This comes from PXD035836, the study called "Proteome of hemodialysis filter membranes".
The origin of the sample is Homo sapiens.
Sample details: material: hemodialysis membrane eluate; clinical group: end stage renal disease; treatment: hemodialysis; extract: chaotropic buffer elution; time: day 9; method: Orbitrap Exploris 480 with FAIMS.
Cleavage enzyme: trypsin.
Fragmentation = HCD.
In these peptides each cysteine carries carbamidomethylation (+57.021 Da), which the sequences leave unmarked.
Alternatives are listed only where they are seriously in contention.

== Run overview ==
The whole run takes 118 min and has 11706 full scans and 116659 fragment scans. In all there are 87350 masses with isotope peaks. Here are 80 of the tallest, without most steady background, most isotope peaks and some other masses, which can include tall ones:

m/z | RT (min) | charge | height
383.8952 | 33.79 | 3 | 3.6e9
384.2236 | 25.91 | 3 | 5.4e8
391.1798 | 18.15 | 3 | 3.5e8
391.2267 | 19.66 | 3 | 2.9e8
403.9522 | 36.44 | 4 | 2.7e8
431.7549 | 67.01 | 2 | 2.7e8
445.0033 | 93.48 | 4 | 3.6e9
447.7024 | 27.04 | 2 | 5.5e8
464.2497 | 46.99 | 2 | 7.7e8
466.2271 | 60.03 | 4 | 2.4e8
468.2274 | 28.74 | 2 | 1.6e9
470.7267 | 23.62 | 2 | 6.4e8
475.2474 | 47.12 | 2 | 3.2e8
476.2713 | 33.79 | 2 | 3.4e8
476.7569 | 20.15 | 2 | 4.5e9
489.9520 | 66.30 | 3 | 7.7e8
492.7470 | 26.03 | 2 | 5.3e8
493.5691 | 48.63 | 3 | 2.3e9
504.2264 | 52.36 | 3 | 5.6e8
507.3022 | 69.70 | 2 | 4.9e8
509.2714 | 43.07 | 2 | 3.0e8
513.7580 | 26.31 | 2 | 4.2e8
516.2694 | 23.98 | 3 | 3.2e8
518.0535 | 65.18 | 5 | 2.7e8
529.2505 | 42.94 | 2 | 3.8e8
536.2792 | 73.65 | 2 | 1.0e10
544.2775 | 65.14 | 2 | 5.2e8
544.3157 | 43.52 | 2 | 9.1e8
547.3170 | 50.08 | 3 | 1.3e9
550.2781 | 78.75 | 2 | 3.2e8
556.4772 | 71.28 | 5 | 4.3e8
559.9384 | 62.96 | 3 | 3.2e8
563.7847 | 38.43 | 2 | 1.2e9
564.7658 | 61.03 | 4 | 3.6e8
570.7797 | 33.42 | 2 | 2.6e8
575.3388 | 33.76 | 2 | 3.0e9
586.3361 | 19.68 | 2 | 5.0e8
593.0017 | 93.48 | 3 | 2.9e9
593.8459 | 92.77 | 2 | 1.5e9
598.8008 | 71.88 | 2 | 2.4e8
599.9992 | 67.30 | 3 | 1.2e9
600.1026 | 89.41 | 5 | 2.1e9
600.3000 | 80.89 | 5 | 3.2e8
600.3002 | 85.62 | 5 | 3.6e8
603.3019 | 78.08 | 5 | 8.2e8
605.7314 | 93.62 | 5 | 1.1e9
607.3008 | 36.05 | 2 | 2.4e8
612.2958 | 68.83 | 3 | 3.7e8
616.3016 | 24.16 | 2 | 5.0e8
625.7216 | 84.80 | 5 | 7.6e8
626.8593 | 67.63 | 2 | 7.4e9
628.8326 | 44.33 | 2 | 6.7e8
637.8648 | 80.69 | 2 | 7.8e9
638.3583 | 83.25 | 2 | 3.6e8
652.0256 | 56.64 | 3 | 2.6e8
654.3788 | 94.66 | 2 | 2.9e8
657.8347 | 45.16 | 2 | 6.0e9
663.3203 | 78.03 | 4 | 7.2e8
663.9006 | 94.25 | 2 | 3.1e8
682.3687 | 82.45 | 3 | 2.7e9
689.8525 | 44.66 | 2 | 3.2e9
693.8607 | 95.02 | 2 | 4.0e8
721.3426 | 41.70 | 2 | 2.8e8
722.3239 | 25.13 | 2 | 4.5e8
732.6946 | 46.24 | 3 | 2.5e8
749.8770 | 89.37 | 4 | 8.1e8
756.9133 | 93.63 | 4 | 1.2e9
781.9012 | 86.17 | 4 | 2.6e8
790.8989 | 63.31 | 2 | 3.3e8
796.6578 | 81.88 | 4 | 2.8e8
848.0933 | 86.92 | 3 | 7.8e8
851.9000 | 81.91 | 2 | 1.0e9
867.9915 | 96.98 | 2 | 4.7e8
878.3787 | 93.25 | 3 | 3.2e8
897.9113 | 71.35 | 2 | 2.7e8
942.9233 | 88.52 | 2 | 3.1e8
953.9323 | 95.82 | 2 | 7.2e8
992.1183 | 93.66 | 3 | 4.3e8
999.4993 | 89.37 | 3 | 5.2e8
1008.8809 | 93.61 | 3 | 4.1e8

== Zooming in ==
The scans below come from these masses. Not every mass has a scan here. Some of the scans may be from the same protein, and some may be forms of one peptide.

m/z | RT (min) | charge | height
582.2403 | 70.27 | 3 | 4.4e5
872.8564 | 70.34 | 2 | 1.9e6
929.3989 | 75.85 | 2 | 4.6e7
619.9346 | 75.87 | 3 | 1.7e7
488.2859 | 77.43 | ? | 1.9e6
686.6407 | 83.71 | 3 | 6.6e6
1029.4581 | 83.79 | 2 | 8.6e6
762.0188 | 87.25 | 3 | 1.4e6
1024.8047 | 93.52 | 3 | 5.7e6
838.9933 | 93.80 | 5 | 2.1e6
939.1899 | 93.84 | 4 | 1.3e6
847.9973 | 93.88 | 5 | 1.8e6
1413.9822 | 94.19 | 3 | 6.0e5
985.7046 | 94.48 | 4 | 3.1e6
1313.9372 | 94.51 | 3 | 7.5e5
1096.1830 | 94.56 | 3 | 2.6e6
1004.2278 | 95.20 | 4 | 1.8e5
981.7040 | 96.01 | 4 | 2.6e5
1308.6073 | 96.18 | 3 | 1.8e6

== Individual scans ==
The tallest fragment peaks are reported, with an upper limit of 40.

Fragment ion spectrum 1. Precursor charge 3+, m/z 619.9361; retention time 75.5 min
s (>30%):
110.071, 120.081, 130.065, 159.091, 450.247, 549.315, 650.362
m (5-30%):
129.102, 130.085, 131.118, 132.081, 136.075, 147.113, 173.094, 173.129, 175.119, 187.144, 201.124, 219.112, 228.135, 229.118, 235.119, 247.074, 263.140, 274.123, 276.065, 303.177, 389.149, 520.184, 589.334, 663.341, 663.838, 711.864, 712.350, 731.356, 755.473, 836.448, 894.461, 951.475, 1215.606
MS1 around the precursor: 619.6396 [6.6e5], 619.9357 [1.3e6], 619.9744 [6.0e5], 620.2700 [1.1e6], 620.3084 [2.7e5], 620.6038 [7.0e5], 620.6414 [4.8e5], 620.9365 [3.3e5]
Best match: LCDMDTDGGGWTVFQR [confident, 99%]
Identified fragments: 120.081 imm. F; 159.091 imm. W; 173.129 TV-28 internal; 175.119 y1; 201.124 TV internal; 247.074 DM internal; 274.123 b2; 276.065 CD internal; 303.177 y2; 389.149 b3; 450.247 y3; 520.184 b4; 549.315 y4; 650.362 y5; 836.448 y6

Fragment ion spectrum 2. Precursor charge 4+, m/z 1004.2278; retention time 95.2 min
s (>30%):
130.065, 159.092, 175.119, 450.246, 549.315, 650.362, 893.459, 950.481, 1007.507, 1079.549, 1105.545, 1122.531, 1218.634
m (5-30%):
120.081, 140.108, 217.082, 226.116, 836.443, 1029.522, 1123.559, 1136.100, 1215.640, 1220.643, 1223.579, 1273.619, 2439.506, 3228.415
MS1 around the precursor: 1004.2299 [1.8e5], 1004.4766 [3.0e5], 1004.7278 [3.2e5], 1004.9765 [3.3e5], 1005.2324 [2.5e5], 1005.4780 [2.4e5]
Relative to scan 1, this peptide measures about 2156.10 Da heavier. The peaks in common include that scan's y1, y3, y4, y5 and y6.
Best match: FLSGWHTIYLPDCRPLTVLCDMDTDGGGWTVFQR [probable, 90%]
Identified fragments: 120.081 imm. F; 159.092 imm. W; 175.119 y1; 217.082 DT internal; 450.246 y3; 549.315 y4; 650.362 y5; 836.443 y6; 893.459 y7; 950.481 y8; 1007.507 y9; 1029.522 b17^2; 1105.545 b9; 1122.531 y10; 1218.634 b10; 1223.579 y11

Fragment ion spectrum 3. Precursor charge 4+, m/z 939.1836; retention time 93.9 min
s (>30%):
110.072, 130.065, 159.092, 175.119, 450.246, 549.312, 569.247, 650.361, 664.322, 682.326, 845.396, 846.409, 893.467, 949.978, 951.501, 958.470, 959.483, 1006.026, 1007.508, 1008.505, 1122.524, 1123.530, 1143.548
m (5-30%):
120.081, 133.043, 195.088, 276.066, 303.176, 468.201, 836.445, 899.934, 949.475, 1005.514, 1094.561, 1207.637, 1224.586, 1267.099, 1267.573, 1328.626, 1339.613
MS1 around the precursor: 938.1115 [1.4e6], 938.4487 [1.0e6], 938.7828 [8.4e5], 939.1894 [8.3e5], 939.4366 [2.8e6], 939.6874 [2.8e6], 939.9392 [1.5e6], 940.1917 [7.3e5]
Compared with scan 2, this peptide measures about 260.18 Da lighter. The peaks in common include scan 2's y1, y3, y4, y5, y6, y7, y9 and y10. Shifted by that mass: that scan's b10 to 958.470 (b8 here).
Best match: SGWHTIYLPDCRPLTVLCDMDTDGGGWTVFQR [probable, 90%]
Identified fragments: 110.072 imm. H; 120.081 imm. F; 133.043 imm. C(cam); 159.092 imm. W; 175.119 y1; 276.066 DC internal; 303.176 y2; 450.246 y3; 468.201 b4; 549.312 y4; 569.247 b5; 650.361 y5; 664.322 b6-18; 682.326 b6; 836.445 y6; 845.396 b7; 893.467 y7; 958.470 b8; 1005.514 b17^2; 1007.508 y9; 1008.505 y9 isotope; 1122.524 y10; 1123.530 y10 isotope

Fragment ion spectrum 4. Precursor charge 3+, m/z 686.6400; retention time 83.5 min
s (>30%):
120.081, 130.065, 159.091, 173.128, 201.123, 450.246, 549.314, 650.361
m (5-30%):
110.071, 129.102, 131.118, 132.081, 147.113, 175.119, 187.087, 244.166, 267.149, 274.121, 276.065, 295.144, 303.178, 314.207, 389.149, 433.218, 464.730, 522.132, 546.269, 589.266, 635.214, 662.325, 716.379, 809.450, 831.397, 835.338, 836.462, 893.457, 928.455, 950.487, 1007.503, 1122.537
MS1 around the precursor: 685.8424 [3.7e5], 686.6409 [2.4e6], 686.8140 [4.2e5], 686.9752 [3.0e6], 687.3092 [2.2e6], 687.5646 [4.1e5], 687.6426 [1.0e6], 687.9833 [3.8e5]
Relative to scan 1, this peptide measures about 200.11 Da heavier. The peaks in common include scan 1's y1, y2, y3, y4 and y5. Shifted by that mass: scan 1's b3 to 589.266 (b5 here).
Best match: TVLCDMDTDGGGWTVFQR [confident, 99%]
Identified fragments: 120.081 imm. F; 159.091 imm. W; 173.128 a2; 175.119 y1; 201.123 b2; 274.121 LC internal; 276.065 CD internal; 303.178 y2; 314.207 b3; 389.149 LCD internal; 433.218 y3-17; 450.246 y3; 522.132 CDMD internal; 549.314 y4; 589.266 b5; 650.361 y5; 835.338 b7; 893.457 y7; 950.487 y8; 1007.503 y9; 1122.537 y10

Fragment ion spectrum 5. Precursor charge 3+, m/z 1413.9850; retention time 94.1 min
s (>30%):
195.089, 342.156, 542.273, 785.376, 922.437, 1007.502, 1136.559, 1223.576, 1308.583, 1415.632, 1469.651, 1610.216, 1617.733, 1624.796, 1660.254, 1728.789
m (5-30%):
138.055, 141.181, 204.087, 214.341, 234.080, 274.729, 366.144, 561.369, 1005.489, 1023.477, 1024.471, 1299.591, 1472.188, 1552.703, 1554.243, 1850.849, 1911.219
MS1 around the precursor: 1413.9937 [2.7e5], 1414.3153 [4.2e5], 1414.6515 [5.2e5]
Best match: GHFLSGWHTIYLPDCRP(ox)LTVLCDM(ox)DTDGGGWTVFQR [unlikely, 35%]
Identified fragments: 195.089 b2; 342.156 b3; 542.273 b5; 785.376 b7; 922.437 b8; 1007.502 y9; 1023.477 b9; 1136.559 b10; 1223.576 y11; 1299.591 y22-18^2; 1308.583 y22^2; 1552.703 y26^2; 1624.796 b14

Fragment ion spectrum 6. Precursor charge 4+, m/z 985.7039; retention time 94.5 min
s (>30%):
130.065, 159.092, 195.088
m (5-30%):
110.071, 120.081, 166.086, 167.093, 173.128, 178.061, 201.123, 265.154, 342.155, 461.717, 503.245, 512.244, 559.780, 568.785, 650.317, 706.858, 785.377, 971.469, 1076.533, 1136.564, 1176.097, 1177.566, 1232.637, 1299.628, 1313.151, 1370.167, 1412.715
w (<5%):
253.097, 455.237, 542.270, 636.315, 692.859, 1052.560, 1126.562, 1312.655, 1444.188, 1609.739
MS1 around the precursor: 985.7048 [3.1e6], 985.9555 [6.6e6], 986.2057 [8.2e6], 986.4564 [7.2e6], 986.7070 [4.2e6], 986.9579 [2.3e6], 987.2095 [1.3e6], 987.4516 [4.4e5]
Best match: GHFLSGWHTIYLPDCRPLTVLCDM(ox)DTDGGGWTVF [likely, 65%]; GHFLSGWHTIYLPDCRPLTVLCDMDTDGGGW(ox)TVF [unlikely, 30%]
The site of the modification is ambiguous.
Identified fragments (first sequence): 110.071 imm. H; 120.081 imm. F; 159.092 imm. W; 166.086 y1; 167.093 a2; 173.128 LS-28 internal; 195.088 b2; 201.123 LS internal; 265.154 y2; 342.155 b3; 455.237 b4; 461.717 b8^2; 503.245 b9-18^2; 512.244 b9^2; 542.270 b5; 559.780 b10-18^2; 568.785 b10^2; 650.317 b11^2; 706.858 b12^2; 785.377 b7; 1126.562 b19^2; 1136.564 b10; 1176.097 b20^2; 1232.637 b21^2; 1299.628 b11; 1312.655 b22^2; 1313.151 b22^2 isotope; 1370.167 b23^2; 1412.715 b12

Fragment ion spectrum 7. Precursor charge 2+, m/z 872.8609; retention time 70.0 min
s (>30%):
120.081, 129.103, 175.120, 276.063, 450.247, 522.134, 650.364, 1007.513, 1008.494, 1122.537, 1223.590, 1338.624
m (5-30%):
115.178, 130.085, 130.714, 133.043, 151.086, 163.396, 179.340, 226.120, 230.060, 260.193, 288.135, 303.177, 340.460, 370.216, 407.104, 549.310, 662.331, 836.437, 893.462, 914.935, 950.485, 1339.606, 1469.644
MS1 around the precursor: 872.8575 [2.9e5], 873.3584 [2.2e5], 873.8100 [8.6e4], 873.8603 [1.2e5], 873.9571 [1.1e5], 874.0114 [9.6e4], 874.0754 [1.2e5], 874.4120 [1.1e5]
Compared with scan 1, the neutral mass is about 113.08 Da lighter. Recurring here: scan 1's y1, y2, y3, y4, y5 and y6. Shifted by that mass: scan 1's b3 to 276.063 (b2 here), b4 to 407.104 (b3 here).
Best match: CDMDTDGGGWTVFQR [confident, 99%]
Identified fragments: 120.081 imm. F; 133.043 a1; 175.120 y1; 276.063 b2; 288.135 WT internal; 303.177 y2; 407.104 b3; 450.247 y3; 522.134 b4; 549.310 y4; 650.364 y5; 836.437 y6; 893.462 y7; 950.485 y8; 1007.513 y9; 1122.537 y10; 1223.590 y11; 1338.624 y12; 1469.644 y13

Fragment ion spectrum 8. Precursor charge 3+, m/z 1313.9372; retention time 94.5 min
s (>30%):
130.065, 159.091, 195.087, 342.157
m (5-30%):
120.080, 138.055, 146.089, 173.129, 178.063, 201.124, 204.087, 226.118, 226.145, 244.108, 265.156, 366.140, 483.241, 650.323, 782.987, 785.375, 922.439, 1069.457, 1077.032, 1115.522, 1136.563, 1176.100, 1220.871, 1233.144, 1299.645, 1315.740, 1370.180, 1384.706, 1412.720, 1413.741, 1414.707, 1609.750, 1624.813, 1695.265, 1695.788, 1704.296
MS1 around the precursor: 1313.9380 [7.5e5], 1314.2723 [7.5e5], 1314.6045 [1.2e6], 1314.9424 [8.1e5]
Best match: GHFLSGWHTIYLPDCRPLTVLCDM(ox)DTDGGGWTVF [possible, 60%]; GHFLSGWHTIYLPDCRPLTVLCDMDTDGGGW(ox)TVF [unlikely, 25%]
The site of the modification is ambiguous.
Identified fragments (first sequence): 120.080 imm. F; 159.091 imm. W; 173.129 LS-28 internal; 195.087 b2; 201.124 LS internal; 244.108 GW internal; 265.156 y2; 342.157 b3; 650.323 b11^2; 785.375 b7; 922.439 b8; 1136.563 b10; 1176.100 b20^2; 1299.645 b11; 1370.180 b23^2; 1412.720 b12; 1624.813 b14

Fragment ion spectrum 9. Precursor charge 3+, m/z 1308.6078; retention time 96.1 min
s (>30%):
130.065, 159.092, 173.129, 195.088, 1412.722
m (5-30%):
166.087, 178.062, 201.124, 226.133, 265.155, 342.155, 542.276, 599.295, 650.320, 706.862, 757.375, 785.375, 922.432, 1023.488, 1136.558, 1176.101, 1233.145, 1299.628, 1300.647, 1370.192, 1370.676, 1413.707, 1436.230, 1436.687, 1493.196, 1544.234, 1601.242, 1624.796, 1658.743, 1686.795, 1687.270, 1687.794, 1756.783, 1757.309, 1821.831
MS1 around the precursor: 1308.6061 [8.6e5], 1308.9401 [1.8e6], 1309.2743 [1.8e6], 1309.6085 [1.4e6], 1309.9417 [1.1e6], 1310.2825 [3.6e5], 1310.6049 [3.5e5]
Best match: GHFLSGWHTIYLPDCRPLTVLCDMDTDGGGWTVF [confident, 99%]
Identified fragments: 159.092 imm. W; 166.087 y1; 173.129 LS-28 internal; 195.088 b2; 201.124 LS internal; 265.155 y2; 342.155 b3; 542.276 b5; 599.295 b6; 650.320 b11^2; 706.862 b12^2; 757.375 a7; 785.375 b7; 922.432 b8; 1023.488 b9; 1136.558 b10; 1176.101 b20^2; 1299.628 b11; 1412.722 b12; 1493.196 b25^2; 1601.242 b27^2; 1624.796 b14; 1686.795 b30^2; 1821.831 b32-17^2

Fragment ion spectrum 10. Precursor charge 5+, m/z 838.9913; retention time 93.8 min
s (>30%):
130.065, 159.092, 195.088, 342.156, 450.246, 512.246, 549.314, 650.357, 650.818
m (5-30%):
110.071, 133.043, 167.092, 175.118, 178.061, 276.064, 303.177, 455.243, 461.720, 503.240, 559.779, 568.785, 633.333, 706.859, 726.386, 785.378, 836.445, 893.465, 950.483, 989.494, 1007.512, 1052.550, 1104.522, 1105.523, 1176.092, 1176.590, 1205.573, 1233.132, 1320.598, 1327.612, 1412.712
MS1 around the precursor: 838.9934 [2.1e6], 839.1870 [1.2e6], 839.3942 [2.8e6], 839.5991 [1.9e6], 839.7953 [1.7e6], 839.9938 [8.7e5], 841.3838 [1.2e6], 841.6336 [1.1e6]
Best match: none found

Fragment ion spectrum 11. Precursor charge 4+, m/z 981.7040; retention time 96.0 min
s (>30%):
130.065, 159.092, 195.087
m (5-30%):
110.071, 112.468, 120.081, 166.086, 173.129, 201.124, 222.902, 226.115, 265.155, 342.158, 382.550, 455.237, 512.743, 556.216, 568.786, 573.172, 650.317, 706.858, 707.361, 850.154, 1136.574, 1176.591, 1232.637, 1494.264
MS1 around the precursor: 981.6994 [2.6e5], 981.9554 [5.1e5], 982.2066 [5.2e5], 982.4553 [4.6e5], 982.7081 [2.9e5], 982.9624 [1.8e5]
Same neutral mass as scan 9, in a different charge state and at about the same time. Shared peaks include that scan's b2, b3, b10, b11^2, b12^2, y1 and y2.
Best match: GHFLSGWHTIYLPDCRPLTVLCDMDTDGGGWTVF [probable, 90%]
Identified fragments: 110.071 imm. H; 120.081 imm. F; 159.092 imm. W; 166.086 y1; 173.129 LS-28 internal; 195.087 b2; 201.124 LS internal; 265.155 y2; 342.158 b3; 455.237 b4; 568.786 b10^2; 650.317 b11^2; 706.858 b12^2; 707.361 b12^2 isotope; 1136.574 b10; 1232.637 b21^2

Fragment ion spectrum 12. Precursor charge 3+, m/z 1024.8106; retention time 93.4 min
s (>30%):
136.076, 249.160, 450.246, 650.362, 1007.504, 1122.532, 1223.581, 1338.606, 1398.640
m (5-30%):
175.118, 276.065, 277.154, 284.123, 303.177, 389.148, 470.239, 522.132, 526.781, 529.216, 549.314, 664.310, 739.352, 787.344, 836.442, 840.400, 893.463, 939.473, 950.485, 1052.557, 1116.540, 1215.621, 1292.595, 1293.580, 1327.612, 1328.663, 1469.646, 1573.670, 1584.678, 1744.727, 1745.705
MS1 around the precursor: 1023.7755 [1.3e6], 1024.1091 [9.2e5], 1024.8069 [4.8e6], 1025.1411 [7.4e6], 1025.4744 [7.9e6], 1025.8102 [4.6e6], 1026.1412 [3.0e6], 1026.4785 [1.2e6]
Compared with scan 3, the neutral mass is about 681.30 Da lighter. Recurring here: scan 3's y2, y3, y4, y5, y6, y7, y9 and y10.
Best match: YLPDCRPLTVLCDMDTDGGGWTVFQR [confident, 99%]
Identified fragments: 136.076 imm. Y; 175.118 y1; 249.160 a2; 276.065 DC internal; 277.154 b2; 303.177 y2; 389.148 LCD internal; 450.246 y3; 522.132 CDMD internal; 529.216 PDCR internal; 549.314 y4; 650.362 y5; 739.352 PDCRPL internal; 836.442 y6; 893.463 y7; 950.485 y8; 1007.504 y9; 1122.532 y10; 1215.621 b10; 1223.581 y11; 1292.595 y22^2; 1338.606 y12; 1398.640 y24^2; 1469.646 y13; 1584.678 y14

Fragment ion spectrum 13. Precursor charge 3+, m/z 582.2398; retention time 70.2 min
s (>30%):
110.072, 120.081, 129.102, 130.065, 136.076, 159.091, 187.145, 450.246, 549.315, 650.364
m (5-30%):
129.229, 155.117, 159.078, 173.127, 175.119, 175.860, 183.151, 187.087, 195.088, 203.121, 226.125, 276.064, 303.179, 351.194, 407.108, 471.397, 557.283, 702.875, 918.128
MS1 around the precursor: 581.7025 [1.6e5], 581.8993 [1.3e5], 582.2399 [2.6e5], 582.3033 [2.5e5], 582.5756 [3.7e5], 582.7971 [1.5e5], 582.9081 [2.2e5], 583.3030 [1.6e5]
Same neutral mass as scan 7, in a different charge state and at about the same time. Recurring here: that scan's b2, b3, y1, y2, y3, y4 and y5.
Best match: CDMDTDGGGWTVFQR [confident, 99%]
Identified fragments: 120.081 imm. F; 159.091 imm. W; 175.119 y1; 276.064 b2; 303.179 y2; 407.108 b3; 450.246 y3; 549.315 y4; 650.364 y5

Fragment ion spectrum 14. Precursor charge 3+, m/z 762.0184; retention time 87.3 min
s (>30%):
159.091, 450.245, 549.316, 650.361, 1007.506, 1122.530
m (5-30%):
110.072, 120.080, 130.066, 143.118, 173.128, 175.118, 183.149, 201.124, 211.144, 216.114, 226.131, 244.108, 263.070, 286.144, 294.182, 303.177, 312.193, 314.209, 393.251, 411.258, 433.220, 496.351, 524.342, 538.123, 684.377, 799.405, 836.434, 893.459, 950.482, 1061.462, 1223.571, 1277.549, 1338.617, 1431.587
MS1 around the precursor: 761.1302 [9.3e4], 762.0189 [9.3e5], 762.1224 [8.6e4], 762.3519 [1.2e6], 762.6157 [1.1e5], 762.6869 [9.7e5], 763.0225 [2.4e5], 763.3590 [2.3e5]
Compared with scan 4, the neutral mass is about 226.14 Da heavier. Shared peaks include that scan's y2, y3, y4, y5, y7, y8, y9 and y10. Moved by the same mass: that scan's b7 to 1061.462 (b9 here).
Best match: PLTVLCDM(ox)DTDGGGWTVFQR [confident, 99%]
Identified fragments: 120.080 imm. F; 159.091 imm. W; 173.128 TV-28 internal; 175.118 y1; 183.149 a2; 201.124 TV internal; 211.144 b2; 216.114 GW-28 internal; 244.108 GW internal; 263.070 DM(ox) internal; 294.182 b3-18; 303.177 y2; 312.193 b3; 314.209 LTV internal; 393.251 b4-18; 411.258 b4; 433.220 y3-17; 450.245 y3; 496.351 a5; 524.342 b5; 538.123 CDM(ox)D internal; 549.316 y4; 650.361 y5; 684.377 b6; 799.405 b7; 836.434 y6; 893.459 y7; 950.482 y8; 1007.506 y9; 1061.462 b9; 1122.530 y10; 1223.571 y11; 1277.549 b11; 1338.617 y12

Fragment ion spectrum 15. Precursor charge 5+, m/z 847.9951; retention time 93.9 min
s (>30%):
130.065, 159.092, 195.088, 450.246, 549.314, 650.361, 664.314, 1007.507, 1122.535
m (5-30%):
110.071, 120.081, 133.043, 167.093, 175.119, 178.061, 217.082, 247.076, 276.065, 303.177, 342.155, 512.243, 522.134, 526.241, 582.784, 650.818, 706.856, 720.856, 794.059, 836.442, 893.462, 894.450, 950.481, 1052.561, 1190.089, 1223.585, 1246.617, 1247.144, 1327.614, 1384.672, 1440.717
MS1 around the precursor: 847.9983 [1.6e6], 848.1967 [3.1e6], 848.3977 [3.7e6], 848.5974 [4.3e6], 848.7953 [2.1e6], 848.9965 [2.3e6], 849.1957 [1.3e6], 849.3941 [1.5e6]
Against scan 2, this peptide measures about 222.06 Da heavier. Shared peaks include that scan's y4, y5, y6, y7, y8, y9, y10 and y11. Moved by the same mass: scan 2's b9 to 1327.614 (b11 here), b10 to 1440.717 (b12 here).
Best match: GHFLS(fo)GWHTIYLPDCRPLTVLCDMDTDGGGWTVFQR [possible, 55%]; GHFLSGWHT(fo)IYLPDCRPLTVLCDMDTDGGGWTVFQR [unlikely, 30%]
The site of the modification is ambiguous.
Identified fragments (first sequence): 110.071 imm. H; 120.081 imm. F; 133.043 imm. C(cam); 159.092 imm. W; 167.093 a2; 175.119 y1; 195.088 b2; 217.082 DT internal; 247.076 DM internal; 276.065 DC internal; 303.177 y2; 342.155 b3; 450.246 y3; 522.134 CDMD internal; 526.241 b9^2; 549.314 y4; 582.784 b10^2; 650.361 y5; 664.314 b11^2; 720.856 b12^2; 836.442 y6; 893.462 y7; 950.481 y8; 1007.507 y9; 1122.535 y10; 1190.089 b20^2; 1223.585 y11; 1327.614 b11; 1440.717 b12

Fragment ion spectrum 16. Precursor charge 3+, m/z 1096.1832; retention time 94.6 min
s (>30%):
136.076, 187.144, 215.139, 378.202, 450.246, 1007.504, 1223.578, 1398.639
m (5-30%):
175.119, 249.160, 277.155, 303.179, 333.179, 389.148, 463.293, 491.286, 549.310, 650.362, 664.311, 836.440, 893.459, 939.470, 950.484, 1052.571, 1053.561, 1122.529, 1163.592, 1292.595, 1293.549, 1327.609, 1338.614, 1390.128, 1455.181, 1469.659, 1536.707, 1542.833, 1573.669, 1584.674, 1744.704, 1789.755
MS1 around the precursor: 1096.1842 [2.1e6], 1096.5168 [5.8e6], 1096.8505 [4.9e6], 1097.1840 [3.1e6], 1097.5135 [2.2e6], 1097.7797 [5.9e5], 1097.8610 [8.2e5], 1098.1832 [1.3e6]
Compared with scan 12, this peptide measures about 214.12 Da heavier. Recurring here: scan 12's y9, y10, y11, y12, y13, y14, y22^2 and y24^2.
Best match: TIYLPDCRPLTVLCDMDTDGGGWTVFQR [confident, 99%]
Identified fragments: 136.076 imm. Y; 175.119 y1; 187.144 a2; 215.139 b2; 249.160 IY-28 internal; 277.155 IY internal; 303.179 y2; 378.202 b3; 389.148 LCD internal; 450.246 y3; 463.293 a4; 491.286 b4; 549.310 y4; 650.362 y5; 836.440 y6; 893.459 y7; 950.484 y8; 1007.504 y9; 1122.529 y10; 1223.578 y11; 1292.595 y22^2; 1338.614 y12; 1390.128 y24-17^2; 1398.639 y24^2; 1455.181 y25^2; 1469.659 y13; 1536.707 y26^2; 1542.833 b13; 1584.674 y14; 1744.704 y15

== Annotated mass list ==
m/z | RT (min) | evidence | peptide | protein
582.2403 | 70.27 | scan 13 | CDMDTDGGGWTVFQR | FCN2 (or a close relative)
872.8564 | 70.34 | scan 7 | CDMDTDGGGWTVFQR | FCN2 (or a close relative)
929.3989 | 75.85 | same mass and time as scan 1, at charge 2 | LCDMDTDGGGWTVFQR | FCN2 (or a close relative)
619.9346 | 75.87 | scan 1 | LCDMDTDGGGWTVFQR | FCN2 (or a close relative)
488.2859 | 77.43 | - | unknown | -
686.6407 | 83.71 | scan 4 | TVLCDMDTDGGGWTVFQR | FCN2 (or a close relative)
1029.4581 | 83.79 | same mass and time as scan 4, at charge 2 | TVLCDMDTDGGGWTVFQR | FCN2 (or a close relative)
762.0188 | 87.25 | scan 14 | PLTVLCDM(ox)DTDGGGWTVFQR | FCN2 (or a close relative)
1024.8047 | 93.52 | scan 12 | YLPDCRPLTVLCDMDTDGGGWTVFQR | FCN2 (or a close relative)
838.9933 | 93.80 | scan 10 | unknown | -
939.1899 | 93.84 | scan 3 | SGWHTIYLPDCRPLTVLCDMDTDGGGWTVFQR | FCN2 (or a close relative)
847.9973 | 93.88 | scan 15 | GHFLS(fo)GWHTIYLPDCRPLTVLCDMDTDGGGWTVFQR (site uncertain) | FCN2
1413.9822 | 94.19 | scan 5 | GHFLSGWHTIYLPDCRP(ox)LTVLCDM(ox)DTDGGGWTVFQR (only a guess) | FCN2, if the peptide is right
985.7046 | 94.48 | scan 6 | GHFLSGWHTIYLPDCRPLTVLCDM(ox)DTDGGGWTVF (site uncertain) | FCN2
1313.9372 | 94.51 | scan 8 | GHFLSGWHTIYLPDCRPLTVLCDM(ox)DTDGGGWTVF (site uncertain) | FCN2
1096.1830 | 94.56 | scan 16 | TIYLPDCRPLTVLCDMDTDGGGWTVFQR | FCN2 (or a close relative)
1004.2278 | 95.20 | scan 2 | FLSGWHTIYLPDCRPLTVLCDMDTDGGGWTVFQR | FCN2 (or a close relative)
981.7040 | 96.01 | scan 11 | GHFLSGWHTIYLPDCRPLTVLCDMDTDGGGWTVF | FCN2
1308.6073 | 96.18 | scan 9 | GHFLSGWHTIYLPDCRPLTVLCDMDTDGGGWTVF | FCN2

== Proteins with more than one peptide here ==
- Scans 1, 2, 3, 4, 6, 7, 8, 9, 11, 12, 13, 14, 15 and 16: 10 peptides of Ficolin-2 (FCN2, Q15485). These scans cover residues 112-147 of its 313 residues. 8 of the peptides could also come from a close relative. Scan 5 may belong here too.